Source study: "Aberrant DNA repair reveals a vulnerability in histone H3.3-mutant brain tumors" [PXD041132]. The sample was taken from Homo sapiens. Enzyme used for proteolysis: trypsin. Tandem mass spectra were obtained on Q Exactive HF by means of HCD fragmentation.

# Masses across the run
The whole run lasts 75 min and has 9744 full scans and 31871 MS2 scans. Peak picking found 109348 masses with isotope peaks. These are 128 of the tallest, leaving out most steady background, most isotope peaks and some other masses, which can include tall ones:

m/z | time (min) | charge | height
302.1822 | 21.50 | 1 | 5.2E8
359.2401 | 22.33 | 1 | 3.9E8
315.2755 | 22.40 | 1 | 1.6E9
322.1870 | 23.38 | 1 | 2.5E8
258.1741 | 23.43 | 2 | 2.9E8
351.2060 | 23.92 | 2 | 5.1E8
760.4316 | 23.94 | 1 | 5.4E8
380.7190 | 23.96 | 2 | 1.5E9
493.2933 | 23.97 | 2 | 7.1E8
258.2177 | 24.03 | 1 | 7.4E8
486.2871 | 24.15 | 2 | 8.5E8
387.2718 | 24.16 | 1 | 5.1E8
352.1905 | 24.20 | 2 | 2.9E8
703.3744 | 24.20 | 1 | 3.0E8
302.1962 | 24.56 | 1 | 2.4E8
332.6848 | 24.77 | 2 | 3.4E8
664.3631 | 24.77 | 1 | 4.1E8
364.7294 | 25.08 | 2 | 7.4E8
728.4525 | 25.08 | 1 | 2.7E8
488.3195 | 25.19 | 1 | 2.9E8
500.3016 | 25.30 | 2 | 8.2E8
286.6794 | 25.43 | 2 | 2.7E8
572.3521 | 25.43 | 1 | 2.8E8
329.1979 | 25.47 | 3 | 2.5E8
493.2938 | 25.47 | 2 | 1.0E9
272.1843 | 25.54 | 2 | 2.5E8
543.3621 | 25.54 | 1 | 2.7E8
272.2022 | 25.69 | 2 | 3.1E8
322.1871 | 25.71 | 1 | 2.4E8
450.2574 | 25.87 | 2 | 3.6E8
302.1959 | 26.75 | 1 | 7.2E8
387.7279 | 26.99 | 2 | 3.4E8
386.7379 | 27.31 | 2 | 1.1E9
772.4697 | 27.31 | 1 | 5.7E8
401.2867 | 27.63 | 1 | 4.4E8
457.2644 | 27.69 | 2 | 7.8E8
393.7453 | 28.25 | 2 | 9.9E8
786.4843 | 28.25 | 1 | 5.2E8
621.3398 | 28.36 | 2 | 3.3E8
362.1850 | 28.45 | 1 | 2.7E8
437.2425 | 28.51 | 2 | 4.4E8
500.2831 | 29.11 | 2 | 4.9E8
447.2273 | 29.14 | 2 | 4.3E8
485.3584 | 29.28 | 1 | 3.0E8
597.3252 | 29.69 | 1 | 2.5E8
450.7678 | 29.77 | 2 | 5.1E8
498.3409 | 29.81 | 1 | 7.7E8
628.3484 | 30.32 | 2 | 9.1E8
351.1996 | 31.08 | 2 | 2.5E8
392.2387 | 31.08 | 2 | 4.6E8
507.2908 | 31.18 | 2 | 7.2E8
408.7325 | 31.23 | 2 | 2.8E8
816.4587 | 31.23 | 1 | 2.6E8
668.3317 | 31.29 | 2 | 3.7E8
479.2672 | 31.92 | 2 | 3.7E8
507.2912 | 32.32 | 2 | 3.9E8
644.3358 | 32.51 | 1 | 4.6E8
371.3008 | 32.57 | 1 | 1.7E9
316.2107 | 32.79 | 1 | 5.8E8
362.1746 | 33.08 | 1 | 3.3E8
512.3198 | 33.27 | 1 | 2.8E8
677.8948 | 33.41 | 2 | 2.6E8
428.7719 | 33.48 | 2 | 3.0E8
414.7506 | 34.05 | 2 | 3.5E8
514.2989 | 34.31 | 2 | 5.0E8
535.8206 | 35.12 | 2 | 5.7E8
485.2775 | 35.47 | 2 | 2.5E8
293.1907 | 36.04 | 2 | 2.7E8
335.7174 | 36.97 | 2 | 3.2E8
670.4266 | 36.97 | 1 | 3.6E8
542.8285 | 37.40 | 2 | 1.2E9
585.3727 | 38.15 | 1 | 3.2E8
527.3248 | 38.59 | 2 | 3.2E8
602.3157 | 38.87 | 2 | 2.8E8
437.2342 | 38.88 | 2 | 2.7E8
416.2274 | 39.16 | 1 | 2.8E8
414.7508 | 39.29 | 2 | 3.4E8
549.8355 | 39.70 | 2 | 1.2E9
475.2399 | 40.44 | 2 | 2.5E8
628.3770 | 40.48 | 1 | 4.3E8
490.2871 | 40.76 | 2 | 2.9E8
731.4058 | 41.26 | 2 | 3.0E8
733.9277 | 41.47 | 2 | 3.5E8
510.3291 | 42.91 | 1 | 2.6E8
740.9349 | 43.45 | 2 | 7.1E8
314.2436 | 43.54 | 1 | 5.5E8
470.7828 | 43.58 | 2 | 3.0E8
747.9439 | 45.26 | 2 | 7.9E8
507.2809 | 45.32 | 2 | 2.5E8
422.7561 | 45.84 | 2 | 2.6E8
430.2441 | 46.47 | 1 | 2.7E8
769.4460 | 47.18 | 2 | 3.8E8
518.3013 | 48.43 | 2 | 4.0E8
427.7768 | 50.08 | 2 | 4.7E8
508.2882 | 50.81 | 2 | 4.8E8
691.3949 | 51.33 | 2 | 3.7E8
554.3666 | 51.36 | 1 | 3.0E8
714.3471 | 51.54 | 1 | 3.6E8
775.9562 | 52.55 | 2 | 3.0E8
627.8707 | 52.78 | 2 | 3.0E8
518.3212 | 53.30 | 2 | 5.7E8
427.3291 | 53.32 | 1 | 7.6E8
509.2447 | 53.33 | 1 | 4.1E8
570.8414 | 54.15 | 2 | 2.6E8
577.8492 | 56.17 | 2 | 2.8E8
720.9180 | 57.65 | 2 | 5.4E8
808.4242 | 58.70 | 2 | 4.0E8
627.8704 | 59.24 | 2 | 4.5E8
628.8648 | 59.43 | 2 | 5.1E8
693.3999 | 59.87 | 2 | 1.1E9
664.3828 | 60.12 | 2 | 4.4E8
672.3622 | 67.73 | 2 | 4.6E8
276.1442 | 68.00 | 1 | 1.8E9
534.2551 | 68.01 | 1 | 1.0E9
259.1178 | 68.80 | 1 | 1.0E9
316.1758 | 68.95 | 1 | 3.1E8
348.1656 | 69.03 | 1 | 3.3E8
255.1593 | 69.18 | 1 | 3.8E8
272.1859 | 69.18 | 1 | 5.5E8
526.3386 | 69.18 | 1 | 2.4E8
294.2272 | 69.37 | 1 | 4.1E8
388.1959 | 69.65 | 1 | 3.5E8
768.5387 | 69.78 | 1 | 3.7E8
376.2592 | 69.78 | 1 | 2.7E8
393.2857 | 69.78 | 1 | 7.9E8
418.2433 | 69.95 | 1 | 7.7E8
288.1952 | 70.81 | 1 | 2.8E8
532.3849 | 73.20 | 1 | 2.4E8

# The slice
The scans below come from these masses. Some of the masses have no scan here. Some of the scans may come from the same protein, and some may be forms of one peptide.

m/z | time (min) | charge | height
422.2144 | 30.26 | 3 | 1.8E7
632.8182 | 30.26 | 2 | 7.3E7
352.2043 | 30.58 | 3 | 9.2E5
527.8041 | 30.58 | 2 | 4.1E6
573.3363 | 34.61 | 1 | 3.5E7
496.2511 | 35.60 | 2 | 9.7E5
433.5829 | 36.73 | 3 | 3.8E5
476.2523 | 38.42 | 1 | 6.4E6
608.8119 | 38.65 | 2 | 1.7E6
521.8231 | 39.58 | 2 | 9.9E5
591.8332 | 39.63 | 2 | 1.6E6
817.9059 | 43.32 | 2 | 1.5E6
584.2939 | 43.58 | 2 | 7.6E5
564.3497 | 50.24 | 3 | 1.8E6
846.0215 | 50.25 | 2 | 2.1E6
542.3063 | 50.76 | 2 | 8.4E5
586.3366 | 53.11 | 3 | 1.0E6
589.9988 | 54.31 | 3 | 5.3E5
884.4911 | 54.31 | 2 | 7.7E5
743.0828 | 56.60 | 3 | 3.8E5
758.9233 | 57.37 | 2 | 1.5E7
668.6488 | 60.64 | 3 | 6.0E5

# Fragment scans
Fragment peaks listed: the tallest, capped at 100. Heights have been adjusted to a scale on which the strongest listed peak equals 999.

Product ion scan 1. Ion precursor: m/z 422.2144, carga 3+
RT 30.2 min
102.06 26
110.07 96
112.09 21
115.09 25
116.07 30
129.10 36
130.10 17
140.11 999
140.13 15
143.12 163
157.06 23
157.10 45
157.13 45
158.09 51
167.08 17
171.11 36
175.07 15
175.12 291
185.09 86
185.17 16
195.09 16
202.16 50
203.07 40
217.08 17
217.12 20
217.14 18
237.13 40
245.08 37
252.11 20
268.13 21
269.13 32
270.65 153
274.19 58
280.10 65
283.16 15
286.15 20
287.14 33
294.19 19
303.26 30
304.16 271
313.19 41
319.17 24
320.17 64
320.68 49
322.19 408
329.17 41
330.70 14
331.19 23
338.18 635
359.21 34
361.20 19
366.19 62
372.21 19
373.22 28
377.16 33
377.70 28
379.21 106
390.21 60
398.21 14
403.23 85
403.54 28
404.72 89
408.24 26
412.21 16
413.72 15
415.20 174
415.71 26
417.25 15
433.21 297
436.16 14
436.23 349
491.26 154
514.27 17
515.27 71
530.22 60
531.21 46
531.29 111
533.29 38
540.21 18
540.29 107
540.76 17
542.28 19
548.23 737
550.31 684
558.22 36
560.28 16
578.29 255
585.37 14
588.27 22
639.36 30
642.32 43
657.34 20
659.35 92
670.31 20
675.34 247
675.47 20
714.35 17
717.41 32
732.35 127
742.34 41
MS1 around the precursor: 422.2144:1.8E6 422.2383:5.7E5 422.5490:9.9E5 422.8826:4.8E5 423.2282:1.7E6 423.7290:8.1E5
Peptide call: K[Propionyl]HGGPK[Propionyl]DEER (0.90)
Fragment assignments:
  102.06 immonium E
  110.07 immonium H
  112.09 immonium R-NH3
  157.13 a1
  158.09 y1-NH3
  175.12 y1
  252.11 int. HGG
  286.15 y2-H2O
  287.14 y2-NH3
  294.19 a2
  304.16 y2
  322.19 b2
  359.21 b6++
  361.20 b3-H2O
  379.21 b3
  408.24 a4
  415.20 y3-H2O
  433.21 y3
  436.23 b4
  515.27 b5-H2O
  530.22 y4-H2O
  531.21 y4-NH3
  533.29 b5
  540.76 y9++
  548.23 y4
  717.41 b6
  732.35 y5

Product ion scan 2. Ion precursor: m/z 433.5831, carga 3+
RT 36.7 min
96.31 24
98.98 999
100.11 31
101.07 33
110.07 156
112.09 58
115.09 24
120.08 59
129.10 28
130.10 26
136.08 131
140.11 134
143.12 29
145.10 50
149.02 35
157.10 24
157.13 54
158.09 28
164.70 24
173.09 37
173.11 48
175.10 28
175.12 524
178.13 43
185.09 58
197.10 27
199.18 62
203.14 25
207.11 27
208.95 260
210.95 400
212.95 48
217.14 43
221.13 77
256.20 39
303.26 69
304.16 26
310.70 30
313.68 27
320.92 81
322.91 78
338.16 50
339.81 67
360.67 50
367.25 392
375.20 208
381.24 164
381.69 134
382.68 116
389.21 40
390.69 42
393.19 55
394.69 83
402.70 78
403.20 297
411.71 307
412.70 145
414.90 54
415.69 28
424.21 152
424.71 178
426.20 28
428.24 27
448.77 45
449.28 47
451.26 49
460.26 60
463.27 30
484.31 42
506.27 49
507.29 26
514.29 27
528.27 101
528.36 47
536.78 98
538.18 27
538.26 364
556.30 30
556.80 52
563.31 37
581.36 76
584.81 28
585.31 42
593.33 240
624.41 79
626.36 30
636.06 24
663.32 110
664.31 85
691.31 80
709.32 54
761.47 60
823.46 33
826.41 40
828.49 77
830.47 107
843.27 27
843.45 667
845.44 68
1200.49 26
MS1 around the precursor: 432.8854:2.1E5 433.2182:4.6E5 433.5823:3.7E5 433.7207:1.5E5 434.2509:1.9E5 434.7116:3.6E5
Peptide call: LLRK[Propionyl]GHYAER (0.80)
Fragment assignments:
  110.07 immonium H
  112.09 immonium R-NH3
  136.08 immonium Y
  158.09 y1-NH3
  175.12 y1
  199.18 a2
  304.16 y2
  338.16 y5++
  375.20 y3
  381.24 b6++
  528.27 y8-NH3++
  536.78 y8++
  538.26 y4
  584.81 y9-NH3++
  593.33 y9++
  624.41 b5

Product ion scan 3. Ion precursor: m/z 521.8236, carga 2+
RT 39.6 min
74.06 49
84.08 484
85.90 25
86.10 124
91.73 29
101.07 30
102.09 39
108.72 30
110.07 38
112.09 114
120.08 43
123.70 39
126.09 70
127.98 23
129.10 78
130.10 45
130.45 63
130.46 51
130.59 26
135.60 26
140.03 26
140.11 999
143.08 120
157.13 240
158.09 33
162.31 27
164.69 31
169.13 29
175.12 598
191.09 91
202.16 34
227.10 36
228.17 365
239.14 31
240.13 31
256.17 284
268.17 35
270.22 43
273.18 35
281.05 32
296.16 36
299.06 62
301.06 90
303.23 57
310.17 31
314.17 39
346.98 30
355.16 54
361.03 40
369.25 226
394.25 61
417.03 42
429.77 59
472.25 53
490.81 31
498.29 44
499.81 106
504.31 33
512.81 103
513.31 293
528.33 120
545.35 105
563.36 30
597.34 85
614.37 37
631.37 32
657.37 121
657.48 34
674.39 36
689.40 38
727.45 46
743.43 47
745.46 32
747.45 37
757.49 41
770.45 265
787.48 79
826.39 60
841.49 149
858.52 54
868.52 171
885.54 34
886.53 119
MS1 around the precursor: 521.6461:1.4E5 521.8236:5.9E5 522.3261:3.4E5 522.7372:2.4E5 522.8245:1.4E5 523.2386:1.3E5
Peptide call: K[Propionyl]ALETLRR (0.80); alternatively [Propionyl]-KALETLRR (0.05)
Fragment assignments (top candidate):
  74.06 immonium T
  86.10 immonium L/I
  112.09 immonium R-NH3
  157.13 a1
  158.09 y1-NH3
  175.12 y1
  228.17 a2
  239.14 b2-NH3
  256.17 b2
  273.18 y4++
  296.16 int. ALE-H2O
  314.17 int. ALE
  369.25 b3
  394.25 y6++
  429.77 y7++
  498.29 b4
  512.81 precursor-H2O++
  513.31 precursor-NH3++
  528.33 y4-NH3
  545.35 y4
  657.37 y5-NH3
  674.39 y5
  770.45 y6-NH3
  787.48 y6
  841.49 y7-NH3
  858.52 y7
  868.52 b7

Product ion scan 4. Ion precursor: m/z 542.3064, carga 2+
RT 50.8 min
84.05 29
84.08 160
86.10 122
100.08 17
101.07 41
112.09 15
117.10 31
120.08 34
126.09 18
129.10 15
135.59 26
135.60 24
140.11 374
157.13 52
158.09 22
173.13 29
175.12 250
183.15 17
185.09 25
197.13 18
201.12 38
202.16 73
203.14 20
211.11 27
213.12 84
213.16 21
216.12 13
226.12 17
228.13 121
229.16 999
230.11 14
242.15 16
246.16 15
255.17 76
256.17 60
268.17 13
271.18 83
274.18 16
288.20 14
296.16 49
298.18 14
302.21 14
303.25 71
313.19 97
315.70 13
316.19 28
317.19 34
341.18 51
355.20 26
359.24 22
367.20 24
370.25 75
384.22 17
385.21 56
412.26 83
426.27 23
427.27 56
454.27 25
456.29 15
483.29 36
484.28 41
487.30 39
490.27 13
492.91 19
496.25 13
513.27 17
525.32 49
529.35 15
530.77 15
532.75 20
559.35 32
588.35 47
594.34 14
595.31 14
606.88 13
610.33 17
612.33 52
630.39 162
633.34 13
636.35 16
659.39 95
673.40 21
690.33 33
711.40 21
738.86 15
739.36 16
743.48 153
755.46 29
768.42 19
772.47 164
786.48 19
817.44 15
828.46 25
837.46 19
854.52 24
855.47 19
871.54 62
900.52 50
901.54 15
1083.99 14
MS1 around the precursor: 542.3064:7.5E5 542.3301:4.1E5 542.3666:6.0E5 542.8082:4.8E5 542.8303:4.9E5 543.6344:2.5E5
Peptide call: VQK[Propionyl]AEVGSPL (0.90)
Fragment assignments:
  84.05 immonium E-H2O
  86.10 immonium L/I
  101.07 immonium Q
  211.11 b2-NH3
  228.13 b2
  229.16 y2
  298.18 y3-H2O
  316.19 y3
  341.18 int. VGSP
  355.20 y4-H2O
  367.20 int. K[Propionyl]AE-H2O
  384.22 int. QK[Propionyl]A
  385.21 int. K[Propionyl]AE
  412.26 b3
  454.27 y5-H2O
  483.29 b4
  484.28 int. K[Propionyl]AEV
  513.27 int. QK[Propionyl]AE
  595.31 b5-NH3
  612.33 b5
  711.40 b6
  768.42 b7
  837.46 b8-H2O
  855.47 b8

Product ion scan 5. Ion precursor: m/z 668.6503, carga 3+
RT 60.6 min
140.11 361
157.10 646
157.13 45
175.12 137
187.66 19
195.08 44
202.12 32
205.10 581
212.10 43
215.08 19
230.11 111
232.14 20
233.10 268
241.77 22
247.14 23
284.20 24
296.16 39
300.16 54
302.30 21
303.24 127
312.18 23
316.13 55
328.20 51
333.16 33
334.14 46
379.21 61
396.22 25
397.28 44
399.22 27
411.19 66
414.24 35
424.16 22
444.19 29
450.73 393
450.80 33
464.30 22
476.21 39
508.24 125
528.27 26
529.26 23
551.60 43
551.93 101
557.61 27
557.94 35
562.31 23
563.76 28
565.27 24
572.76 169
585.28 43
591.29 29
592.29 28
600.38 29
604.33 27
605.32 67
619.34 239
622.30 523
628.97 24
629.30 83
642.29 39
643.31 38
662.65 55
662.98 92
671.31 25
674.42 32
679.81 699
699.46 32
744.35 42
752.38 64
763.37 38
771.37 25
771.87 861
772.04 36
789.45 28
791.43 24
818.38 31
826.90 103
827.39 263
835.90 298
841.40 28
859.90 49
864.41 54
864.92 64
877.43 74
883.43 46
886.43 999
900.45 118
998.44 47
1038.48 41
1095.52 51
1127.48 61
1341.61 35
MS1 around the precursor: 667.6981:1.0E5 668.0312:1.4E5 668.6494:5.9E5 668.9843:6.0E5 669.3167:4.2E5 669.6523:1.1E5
Peptide call: TMTQK[Propionyl]DVEDMFSRFGR (0.90)
Fragment assignments:
  175.12 y1
  202.12 int. TQ-CO
  205.10 a2
  212.10 int. TQ-H2O
  215.08 b2-H2O
  230.11 int. TQ
  232.14 y2
  233.10 b2
  300.16 int. K[Propionyl]D
  316.13 b3-H2O
  334.14 b3
  379.21 y3
  396.22 int. TQK[Propionyl]-H2O
  399.22 int. K[Propionyl]DV
  414.24 int. TQK[Propionyl]
  444.19 b4-H2O
  450.73 y7++
  508.24 y8++
  528.27 int. K[Propionyl]DVE
  529.26 int. TQK[Propionyl]D
  563.76 y9-H2O++
  572.76 y9++
  604.33 y5-H2O
  605.32 y5-NH3
  622.30 y10++
  629.30 b5-NH3
  662.65 precursor-H2O+++
  662.98 precursor-NH3+++
  679.81 y11++
  752.38 y6-NH3
  771.87 y12++
  826.90 y13-H2O++
  827.39 y13-NH3++
  835.90 y13++
  877.43 y14-H2O++
  883.43 y7-NH3
  886.43 y14++
  900.45 y7

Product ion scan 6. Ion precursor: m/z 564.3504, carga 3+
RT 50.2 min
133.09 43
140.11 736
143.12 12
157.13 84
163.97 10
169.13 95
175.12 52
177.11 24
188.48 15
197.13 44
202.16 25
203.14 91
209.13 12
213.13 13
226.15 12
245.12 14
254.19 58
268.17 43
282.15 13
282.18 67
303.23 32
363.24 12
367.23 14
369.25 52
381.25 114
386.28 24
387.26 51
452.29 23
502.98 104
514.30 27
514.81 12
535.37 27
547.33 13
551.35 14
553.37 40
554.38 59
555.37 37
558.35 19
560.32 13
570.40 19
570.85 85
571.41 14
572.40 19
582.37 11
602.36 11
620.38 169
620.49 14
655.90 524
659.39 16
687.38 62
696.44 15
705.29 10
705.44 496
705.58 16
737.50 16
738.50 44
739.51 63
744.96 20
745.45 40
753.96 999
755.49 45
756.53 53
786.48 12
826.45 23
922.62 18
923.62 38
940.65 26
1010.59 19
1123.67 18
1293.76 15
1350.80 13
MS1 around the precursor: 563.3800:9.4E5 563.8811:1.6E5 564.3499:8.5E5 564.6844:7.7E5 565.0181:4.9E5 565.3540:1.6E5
Peptide call: K[Propionyl]PVAVLK[Propionyl]RPSQLSR (0.90)
Fragment assignments:
  157.13 a1
  169.13 int. PV-CO
  175.12 y1
  197.13 int. PV
  245.12 y2-NH3
  254.19 a2
  268.17 int. PVA
  282.18 b2
  363.24 b3-H2O
  367.23 int. PVAV
  381.25 b3
  452.29 b4
  502.98 y13+++
  514.30 y8++
  551.35 b5
  558.35 precursor-H2O+++
  570.85 y9++
  620.38 y10++
  655.90 y11++
  687.38 y6
  696.44 y12-H2O++
  705.44 y12++
  744.96 y13-H2O++
  745.45 y13-NH3++
  753.96 y13++
  826.45 y7-NH3
  1123.67 y9-NH3
  1293.76 y11-NH3

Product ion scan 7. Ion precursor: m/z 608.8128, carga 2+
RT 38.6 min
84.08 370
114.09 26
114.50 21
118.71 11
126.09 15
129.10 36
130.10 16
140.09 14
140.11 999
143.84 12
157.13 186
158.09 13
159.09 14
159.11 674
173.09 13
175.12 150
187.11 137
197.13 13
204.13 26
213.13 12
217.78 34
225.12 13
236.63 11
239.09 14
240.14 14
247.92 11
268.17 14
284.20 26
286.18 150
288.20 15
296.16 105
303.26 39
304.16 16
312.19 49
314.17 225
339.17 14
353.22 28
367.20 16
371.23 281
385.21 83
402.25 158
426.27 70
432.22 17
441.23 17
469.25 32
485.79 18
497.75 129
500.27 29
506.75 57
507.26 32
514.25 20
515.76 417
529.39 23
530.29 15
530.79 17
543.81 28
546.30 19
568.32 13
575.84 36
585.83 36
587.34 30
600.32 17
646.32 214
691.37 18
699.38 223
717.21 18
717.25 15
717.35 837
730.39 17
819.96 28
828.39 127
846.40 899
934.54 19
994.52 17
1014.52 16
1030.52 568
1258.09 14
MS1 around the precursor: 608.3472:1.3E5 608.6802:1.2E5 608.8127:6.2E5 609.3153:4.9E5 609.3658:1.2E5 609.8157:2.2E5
Peptide call: SVK[Propionyl]EAEDNIR (0.90)
Fragment assignments:
  158.09 y1-NH3
  159.11 a2
  175.12 y1
  187.11 b2
  284.20 int. VK[Propionyl]
  286.18 int. K[Propionyl]E-CO
  288.20 y2
  296.16 int. K[Propionyl]E-H2O
  314.17 int. K[Propionyl]E
  353.22 b3-H2O
  367.20 int. K[Propionyl]EA-H2O
  371.23 b3
  385.21 int. K[Propionyl]EA
  402.25 y3
  500.27 b4
  506.75 y8-H2O++
  514.25 int. K[Propionyl]EAE
  515.76 y8++
  646.32 y5
  717.35 y6
  828.39 y7-H2O
  846.40 y7
  1030.52 y8

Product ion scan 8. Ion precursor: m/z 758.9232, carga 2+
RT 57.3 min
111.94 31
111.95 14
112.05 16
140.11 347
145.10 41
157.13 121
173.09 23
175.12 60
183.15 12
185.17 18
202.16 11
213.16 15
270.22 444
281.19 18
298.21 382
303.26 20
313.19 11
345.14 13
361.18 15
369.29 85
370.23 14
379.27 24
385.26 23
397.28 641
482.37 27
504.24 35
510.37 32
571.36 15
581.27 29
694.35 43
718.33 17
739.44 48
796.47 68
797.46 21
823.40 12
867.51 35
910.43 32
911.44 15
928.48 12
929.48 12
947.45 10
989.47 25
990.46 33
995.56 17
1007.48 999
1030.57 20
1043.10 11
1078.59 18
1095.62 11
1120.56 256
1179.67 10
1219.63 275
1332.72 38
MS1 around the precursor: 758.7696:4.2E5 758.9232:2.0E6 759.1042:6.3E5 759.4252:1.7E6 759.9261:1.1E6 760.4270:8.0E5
Peptide call: K[Propionyl]LVIPSELGYGER (0.90)
Fragment assignments:
  157.13 a1
  175.12 y1
  185.17 int. LV-CO
  213.16 int. LV
  270.22 a2
  281.19 b2-NH3
  298.21 b2
  361.18 y3
  369.29 a3
  379.27 b3-H2O
  397.28 b3
  482.37 a4
  504.24 y9++
  510.37 b4
  581.27 y5
  694.35 y6
  823.40 y7
  910.43 y8
  989.47 y9-H2O
  990.46 y9-NH3
  1007.48 y9
  1120.56 y10
  1219.63 y11
  1332.72 y12

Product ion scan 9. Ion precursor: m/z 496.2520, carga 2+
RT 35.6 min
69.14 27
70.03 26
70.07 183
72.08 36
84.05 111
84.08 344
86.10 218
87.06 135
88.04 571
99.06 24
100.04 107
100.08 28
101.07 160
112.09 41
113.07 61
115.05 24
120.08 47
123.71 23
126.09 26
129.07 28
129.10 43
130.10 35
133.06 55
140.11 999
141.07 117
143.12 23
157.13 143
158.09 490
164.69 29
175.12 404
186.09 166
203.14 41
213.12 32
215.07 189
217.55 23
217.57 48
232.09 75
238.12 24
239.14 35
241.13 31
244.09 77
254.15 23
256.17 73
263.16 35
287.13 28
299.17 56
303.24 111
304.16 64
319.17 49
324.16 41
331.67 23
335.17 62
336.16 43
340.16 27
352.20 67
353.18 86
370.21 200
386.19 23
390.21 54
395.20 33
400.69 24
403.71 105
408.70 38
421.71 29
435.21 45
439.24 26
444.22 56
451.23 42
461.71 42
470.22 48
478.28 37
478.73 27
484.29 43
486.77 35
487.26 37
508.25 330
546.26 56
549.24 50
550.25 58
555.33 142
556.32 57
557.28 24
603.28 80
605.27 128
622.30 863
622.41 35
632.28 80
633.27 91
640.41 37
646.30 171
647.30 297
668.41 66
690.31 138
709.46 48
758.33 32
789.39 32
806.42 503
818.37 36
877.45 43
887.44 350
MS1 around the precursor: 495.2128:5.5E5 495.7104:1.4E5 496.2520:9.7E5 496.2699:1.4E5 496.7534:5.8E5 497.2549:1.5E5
Peptide call: NAK[Propionyl]NGFER (0.90)
Fragment assignments:
  84.05 immonium E-H2O
  87.06 a1
  112.09 immonium R-NH3
  120.08 immonium F
  158.09 a2
  175.12 y1
  186.09 b2
  287.13 y2-NH3
  304.16 y2
  336.16 b6-NH3++
  352.20 b3-H2O
  353.18 b3-NH3
  370.21 b3
  395.20 y6-NH3++
  403.71 y6++
  439.24 y7++
  451.23 y3
  508.25 y4
  605.27 y5-NH3
  622.30 y5
  789.39 y6-NH3
  806.42 y6
  877.45 y7

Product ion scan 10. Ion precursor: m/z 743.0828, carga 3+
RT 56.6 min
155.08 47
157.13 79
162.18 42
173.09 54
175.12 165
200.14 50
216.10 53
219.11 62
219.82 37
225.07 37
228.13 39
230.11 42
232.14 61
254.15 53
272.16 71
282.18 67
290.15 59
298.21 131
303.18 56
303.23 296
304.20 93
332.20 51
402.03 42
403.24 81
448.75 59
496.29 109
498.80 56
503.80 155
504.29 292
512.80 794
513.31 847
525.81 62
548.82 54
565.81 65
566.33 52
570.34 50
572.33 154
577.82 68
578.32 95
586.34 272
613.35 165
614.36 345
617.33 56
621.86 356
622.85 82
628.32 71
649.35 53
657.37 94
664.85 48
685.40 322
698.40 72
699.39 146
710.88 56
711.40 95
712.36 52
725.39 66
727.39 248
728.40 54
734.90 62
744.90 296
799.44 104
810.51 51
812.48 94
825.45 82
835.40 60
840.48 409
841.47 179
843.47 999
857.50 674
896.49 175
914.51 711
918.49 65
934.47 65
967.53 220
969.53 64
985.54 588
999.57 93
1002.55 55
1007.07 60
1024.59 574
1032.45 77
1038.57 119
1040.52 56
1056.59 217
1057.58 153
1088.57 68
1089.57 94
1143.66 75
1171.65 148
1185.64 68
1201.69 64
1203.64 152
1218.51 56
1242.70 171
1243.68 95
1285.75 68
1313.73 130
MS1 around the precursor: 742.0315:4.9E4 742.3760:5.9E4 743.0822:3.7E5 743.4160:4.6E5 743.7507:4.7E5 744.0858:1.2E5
Peptide call: NTGQRAVLK[Propionyl]FAAATGATPIAGR (0.90)
Fragment assignments:
  155.08 int. AT-H2O
  173.09 int. AT
  175.12 y1
  216.10 b2
  219.11 int. FA
  230.11 int. ATG
  232.14 y2
  282.18 int. PIA
  290.15 int. FAA
  298.21 int. LK[Propionyl]
  303.18 y3
  403.24 int. K[Propionyl]FA
  448.75 y10-H2O++
  496.29 y5-NH3
  503.80 b9-H2O++
  504.29 b9-NH3++
  512.80 b9++
  513.31 y5
  577.82 b10-NH3++
  578.32 b10-NH3++ isotope
  586.34 b10++
  613.35 b11-NH3++
  614.36 y6
  621.86 b11++
  628.32 b6
  657.37 b12++
  685.40 y7
  699.39 a7
  725.39 y8-NH3
  727.39 b7
  734.90 b14-NH3++
  812.48 a8
  825.45 y9-H2O
  840.48 b8
  843.47 y9
  896.49 y10-H2O
  914.51 y10
  967.53 y11-H2O
  985.54 y11
  1024.59 b9
  1038.57 y12-H2O
  1056.59 y12
  1171.65 b10
  1185.64 y13-H2O
  1203.64 y13
  1242.70 b11
  1285.75 a12
  1313.73 b12

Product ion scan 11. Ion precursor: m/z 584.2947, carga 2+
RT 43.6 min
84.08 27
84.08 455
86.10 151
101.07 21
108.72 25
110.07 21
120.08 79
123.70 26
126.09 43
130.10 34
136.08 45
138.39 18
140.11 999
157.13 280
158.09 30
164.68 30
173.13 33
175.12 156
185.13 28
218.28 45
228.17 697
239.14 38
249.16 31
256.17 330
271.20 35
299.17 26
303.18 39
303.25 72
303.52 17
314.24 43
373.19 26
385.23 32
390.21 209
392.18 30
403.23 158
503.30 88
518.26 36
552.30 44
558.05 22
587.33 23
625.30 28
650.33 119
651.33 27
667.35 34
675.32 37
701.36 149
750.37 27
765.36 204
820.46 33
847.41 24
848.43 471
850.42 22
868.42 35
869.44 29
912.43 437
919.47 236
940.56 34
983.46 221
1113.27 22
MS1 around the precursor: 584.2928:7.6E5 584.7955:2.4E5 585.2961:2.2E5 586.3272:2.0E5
Peptide call: K[Propionyl]AFDM[Oxidation]ISQR (0.60); alternatively [Propionyl]-KAFDM[Oxidation]ISQR (0.30)
Fragment assignments (top candidate):
  86.10 immonium L/I
  101.07 immonium Q
  120.08 immonium F
  157.13 a1
  158.09 y1-NH3
  175.12 y1
  228.17 a2
  239.14 b2-NH3
  256.17 b2
  303.18 y2
  373.19 y3-NH3
  385.23 b3-H2O
  390.21 y3
  403.23 b3
  503.30 y4
  518.26 b4
  552.30 precursor-CH4SO++
  650.33 y5
  701.36 y6-CH4SO
  765.36 y6
  847.41 b7-H2O
  848.43 y7-CH4SO
  912.43 y7
  919.47 y8-CH4SO
  983.46 y8

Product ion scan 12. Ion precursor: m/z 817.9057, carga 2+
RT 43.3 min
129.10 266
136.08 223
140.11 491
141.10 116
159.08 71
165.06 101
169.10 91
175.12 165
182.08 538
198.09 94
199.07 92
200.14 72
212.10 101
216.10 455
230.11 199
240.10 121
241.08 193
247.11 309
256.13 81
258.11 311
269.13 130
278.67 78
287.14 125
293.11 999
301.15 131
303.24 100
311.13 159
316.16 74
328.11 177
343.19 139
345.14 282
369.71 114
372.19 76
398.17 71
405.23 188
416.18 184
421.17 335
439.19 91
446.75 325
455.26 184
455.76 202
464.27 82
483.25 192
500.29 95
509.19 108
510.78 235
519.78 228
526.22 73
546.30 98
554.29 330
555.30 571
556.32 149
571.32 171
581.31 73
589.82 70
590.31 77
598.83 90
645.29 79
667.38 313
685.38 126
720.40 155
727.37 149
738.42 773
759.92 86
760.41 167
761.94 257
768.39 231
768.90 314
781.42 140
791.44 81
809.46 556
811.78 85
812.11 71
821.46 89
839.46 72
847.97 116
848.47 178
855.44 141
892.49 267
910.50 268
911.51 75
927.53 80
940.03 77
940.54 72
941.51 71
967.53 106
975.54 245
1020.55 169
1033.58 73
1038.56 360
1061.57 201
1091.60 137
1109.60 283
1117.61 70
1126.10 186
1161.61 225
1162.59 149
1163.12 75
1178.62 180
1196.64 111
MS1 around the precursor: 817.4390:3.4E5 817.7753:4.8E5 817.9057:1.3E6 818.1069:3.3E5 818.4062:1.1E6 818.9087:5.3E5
Peptide call: APSGGK[Propionyl]K[Propionyl]ATQASQEY (0.30)
Fragment assignments:
  136.08 immonium Y
  141.10 a2
  159.08 int. AS
  169.10 b2
  182.08 y1
  198.09 int. SQ-H2O
  212.10 int. TQ-H2O
  216.10 int. SQ
  230.11 int. TQ
  240.10 int. QE-H2O
  256.13 b3
  258.11 int. QE
  269.13 int. QAS-H2O
  287.14 int. QAS
  293.11 y2-H2O
  301.15 int. ATQ
  311.13 y2
  345.14 int. SQE
  369.71 b7++
  372.19 int. ATQA
  405.23 b8++
  416.18 int. ASQE
  421.17 y3-H2O
  439.19 y3
  446.75 b9-H2O++
  455.76 b9++
  509.19 y4-NH3
  510.78 b10-H2O++
  519.78 b10++
  526.22 y4
  546.30 b11-H2O++
  554.29 b6
  555.30 b11++
  589.82 b12-H2O++
  590.31 b12-NH3++
  598.83 b12++
  667.38 int. PSGGK[Propionyl]K[Propionyl]
  720.40 b7-H2O
  727.37 b14++
  738.42 b7
  791.44 b8-H2O
  809.46 b8
  892.49 b9-H2O
  910.50 b9
  1020.55 b10-H2O
  1038.56 b10
  1091.60 b11-H2O
  1109.60 b11
  1178.62 b12-H2O
  1196.64 b12

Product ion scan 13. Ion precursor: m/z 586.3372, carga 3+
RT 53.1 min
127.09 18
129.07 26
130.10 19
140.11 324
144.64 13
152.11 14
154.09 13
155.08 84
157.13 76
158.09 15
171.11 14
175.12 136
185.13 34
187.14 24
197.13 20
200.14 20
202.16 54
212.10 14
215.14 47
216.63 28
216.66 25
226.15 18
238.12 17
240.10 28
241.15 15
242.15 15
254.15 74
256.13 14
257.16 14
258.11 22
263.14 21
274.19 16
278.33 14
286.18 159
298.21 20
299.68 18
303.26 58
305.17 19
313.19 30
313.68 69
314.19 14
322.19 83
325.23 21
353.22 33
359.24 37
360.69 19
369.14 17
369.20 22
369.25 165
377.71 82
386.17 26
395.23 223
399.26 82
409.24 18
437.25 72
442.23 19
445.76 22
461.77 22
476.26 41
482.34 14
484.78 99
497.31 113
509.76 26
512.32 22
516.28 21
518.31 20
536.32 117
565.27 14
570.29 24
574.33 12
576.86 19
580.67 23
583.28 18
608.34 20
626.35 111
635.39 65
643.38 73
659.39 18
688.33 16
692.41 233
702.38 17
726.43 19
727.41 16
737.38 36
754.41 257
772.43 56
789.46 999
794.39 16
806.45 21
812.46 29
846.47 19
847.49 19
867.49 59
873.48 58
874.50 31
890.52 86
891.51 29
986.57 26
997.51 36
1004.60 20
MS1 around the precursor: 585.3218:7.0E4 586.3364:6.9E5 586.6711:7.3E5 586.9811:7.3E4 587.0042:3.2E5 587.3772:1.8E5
Peptide call: [Propionyl]-KK[Propionyl]QEQLTPGVVYVR (0.45); alternatively K[Propionyl]K[Propionyl]QEQLTPGVVYVR (0.45)
Fragment assignments (top candidate):
  127.09 int. PG-CO
  155.08 int. PG
  157.13 a1
  158.09 y1-NH3
  175.12 y1
  185.13 b1
  187.14 int. LT-CO
  197.13 int. LT-H2O
  215.14 int. LT
  238.12 int. TPG-H2O
  240.10 int. QE-H2O
  242.15 int. QL
  254.15 int. PGV
  256.13 int. TPG
  257.16 y2-NH3
  258.11 int. QE
  263.14 int. VY
  274.19 y2
  305.17 b4-NH3++
  313.19 int. K[Propionyl]Q
  313.68 b4++
  353.22 int. PGVV
  369.20 b5-NH3++
  369.25 b2
  377.71 b5++
  386.17 int. QEQ
  395.23 y7++
  437.25 y3
  445.76 y8++
  476.26 b7-NH3++
  484.78 b7++
  497.31 b3
  516.28 int. PGVVY
  518.31 y4-H2O
  536.32 y4
  570.29 int. K[Propionyl]QEQ
  608.34 b4-H2O
  626.35 b4
  635.39 y5
  692.41 y6
  737.38 b5-NH3
  754.41 b5
  772.43 y7-NH3
  789.46 y7
  867.49 b6
  873.48 y8-NH3
  890.52 y8
  986.57 y9-NH3

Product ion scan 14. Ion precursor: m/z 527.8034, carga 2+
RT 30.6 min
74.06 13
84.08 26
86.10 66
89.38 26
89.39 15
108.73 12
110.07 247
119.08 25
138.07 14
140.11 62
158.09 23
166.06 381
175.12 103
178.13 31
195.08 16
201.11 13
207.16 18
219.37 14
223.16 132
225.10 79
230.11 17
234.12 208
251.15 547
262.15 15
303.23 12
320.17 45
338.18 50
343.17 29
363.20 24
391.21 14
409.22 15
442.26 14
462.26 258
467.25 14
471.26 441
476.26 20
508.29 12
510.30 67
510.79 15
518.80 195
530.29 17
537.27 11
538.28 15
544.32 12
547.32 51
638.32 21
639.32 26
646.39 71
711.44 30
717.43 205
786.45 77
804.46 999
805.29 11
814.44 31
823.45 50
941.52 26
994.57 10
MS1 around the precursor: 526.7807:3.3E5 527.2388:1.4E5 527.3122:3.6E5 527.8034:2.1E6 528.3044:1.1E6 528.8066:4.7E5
Peptide call: IHSAVK[Propionyl]TSR (0.90)
Fragment assignments:
  74.06 immonium T
  86.10 immonium L/I
  110.07 immonium H
  158.09 y1-NH3
  175.12 y1
  223.16 a2
  225.10 int. HS
  251.15 b2
  262.15 y2
  320.17 b3-H2O
  338.18 b3
  363.20 y3
  391.21 b4-H2O
  409.22 b4
  442.26 int. SAVK[Propionyl]
  462.26 y8-H2O++
  471.26 y8++
  508.29 b5
  518.80 precursor-H2O++
  530.29 y4-NH3
  547.32 y4
  646.39 y5
  717.43 y6
  786.45 y7-H2O
  804.46 y7
  941.52 y8

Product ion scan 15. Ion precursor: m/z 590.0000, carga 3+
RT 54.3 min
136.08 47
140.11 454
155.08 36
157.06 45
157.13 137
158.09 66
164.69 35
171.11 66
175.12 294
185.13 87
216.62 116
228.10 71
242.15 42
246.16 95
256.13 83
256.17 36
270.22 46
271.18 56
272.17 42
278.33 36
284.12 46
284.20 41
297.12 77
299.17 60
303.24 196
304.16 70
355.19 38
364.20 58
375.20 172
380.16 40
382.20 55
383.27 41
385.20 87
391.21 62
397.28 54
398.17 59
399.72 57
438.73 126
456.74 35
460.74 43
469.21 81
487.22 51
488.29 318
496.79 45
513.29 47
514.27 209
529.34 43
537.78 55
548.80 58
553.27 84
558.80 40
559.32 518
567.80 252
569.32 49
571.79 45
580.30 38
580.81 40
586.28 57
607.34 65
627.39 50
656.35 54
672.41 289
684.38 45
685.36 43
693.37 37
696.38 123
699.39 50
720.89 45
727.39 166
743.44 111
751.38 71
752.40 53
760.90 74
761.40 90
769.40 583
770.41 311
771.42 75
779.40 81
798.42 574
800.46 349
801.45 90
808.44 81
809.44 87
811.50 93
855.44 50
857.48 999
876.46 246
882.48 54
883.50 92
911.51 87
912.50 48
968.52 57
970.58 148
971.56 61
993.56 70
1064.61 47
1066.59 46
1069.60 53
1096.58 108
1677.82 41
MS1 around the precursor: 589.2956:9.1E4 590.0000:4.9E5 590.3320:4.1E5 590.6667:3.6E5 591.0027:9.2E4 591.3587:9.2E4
Peptide call: GRNK[Propionyl]GSAALGGALALAER (0.90)
Fragment assignments:
  157.13 int. AL-CO
  158.09 y1-NH3
  171.11 int. LG
  175.12 y1
  185.13 int. AL
  242.15 int. K[Propionyl]G
  256.17 int. AAL
  271.18 int. NK[Propionyl]-CO
  299.17 int. NK[Propionyl]
  304.16 y2
  355.19 b7-H2O++
  364.20 b7++
  375.20 y3
  391.21 b8-NH3++
  399.72 b8++
  488.29 y4
  513.29 b11++
  548.80 b12++
  559.32 y5
  569.32 b5
  656.35 b6
  672.41 y6
  699.39 a7
  727.39 b7
  743.44 y7
  798.42 b8
  800.46 y8
  857.48 y9
  911.51 b9
  968.52 b10
  970.58 y10
  1096.58 b12

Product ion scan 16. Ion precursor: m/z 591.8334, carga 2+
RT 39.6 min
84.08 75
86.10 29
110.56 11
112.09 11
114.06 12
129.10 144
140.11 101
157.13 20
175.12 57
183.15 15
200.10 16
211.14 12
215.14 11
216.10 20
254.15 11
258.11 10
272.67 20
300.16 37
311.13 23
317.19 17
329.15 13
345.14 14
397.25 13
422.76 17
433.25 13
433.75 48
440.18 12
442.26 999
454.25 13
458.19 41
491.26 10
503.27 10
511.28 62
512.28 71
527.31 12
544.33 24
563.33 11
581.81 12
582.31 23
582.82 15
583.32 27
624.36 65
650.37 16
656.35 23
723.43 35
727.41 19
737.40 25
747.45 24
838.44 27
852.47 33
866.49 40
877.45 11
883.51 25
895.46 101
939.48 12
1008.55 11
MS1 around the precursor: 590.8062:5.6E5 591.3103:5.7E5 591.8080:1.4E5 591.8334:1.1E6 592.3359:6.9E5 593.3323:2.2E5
Peptide call: K[Propionyl]DPLEGRVGR (0.35)
Fragment assignments:
  86.10 immonium L/I
  112.09 immonium R-NH3
  157.13 a1
  175.12 y1
  183.15 int. PL-CO
  211.14 int. PL
  272.67 y5++
  300.16 b2
  433.25 y8-H2O++
  433.75 y8-NH3++
  442.26 y8++
  491.26 y9-NH3++
  544.33 y5
  582.82 precursor-H2O++
  583.32 precursor-NH3++
  656.35 y6-NH3
  866.49 y8-NH3
  883.51 y8
  1008.55 b9

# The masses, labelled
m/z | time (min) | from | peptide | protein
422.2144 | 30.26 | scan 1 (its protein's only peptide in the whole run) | K[Propionyl]HGGPK[Propionyl]DEER | SOD1 (rests on one peptide)
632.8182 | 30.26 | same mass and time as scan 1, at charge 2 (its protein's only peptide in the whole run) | K[Propionyl]HGGPK[Propionyl]DEER | SOD1 (rests on one peptide)
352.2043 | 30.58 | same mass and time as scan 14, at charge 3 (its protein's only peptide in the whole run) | IHSAVK[Propionyl]TSR | MRPL58 (rests on one peptide)
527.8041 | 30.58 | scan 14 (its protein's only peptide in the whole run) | IHSAVK[Propionyl]TSR | MRPL58 (rests on one peptide)
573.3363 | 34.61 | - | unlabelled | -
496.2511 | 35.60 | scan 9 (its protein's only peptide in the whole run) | NAK[Propionyl]NGFER | PIR (rests on one peptide)
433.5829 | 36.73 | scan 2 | LLRK[Propionyl]GHYAER (uncertain) | H2AX, if the peptide is right
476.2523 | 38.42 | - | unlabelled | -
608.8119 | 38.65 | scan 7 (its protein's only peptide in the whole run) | SVK[Propionyl]EAEDNIR | PFDN1 (rests on one peptide)
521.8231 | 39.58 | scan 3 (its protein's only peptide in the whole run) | K[Propionyl]ALETLRR (site uncertain) | MCL1 (or a close relative) (rests on one peptide)
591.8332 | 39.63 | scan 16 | K[Propionyl]DPLEGRVGR (only a guess) | MLEC, if the peptide is right
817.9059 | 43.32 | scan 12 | APSGGK[Propionyl]K[Propionyl]ATQASQEY (only a guess) | H2AX, if the peptide is right
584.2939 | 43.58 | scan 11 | K[Propionyl]AFDM[Oxidation]ISQR (site uncertain) | GIPC1
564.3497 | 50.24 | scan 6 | K[Propionyl]PVAVLK[Propionyl]RPSQLSR | FYTTD1
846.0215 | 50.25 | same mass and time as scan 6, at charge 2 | K[Propionyl]PVAVLK[Propionyl]RPSQLSR | FYTTD1
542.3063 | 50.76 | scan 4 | VQK[Propionyl]AEVGSPL | CISD3
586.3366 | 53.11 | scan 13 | [Propionyl]-KK[Propionyl]QEQLTPGVVYVR (site uncertain) | NIFK
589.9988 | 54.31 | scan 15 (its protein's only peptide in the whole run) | GRNK[Propionyl]GSAALGGALALAER | MZT2B (rests on one peptide)
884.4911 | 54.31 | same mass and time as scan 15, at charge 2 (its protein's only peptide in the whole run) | GRNK[Propionyl]GSAALGGALALAER | MZT2B (rests on one peptide)
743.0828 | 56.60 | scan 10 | NTGQRAVLK[Propionyl]FAAATGATPIAGR | RPSA (or a close relative)
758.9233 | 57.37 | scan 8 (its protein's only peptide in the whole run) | K[Propionyl]LVIPSELGYGER | FKBP2 (rests on one peptide)
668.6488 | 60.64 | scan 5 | TMTQK[Propionyl]DVEDMFSRFGR | ELAVL1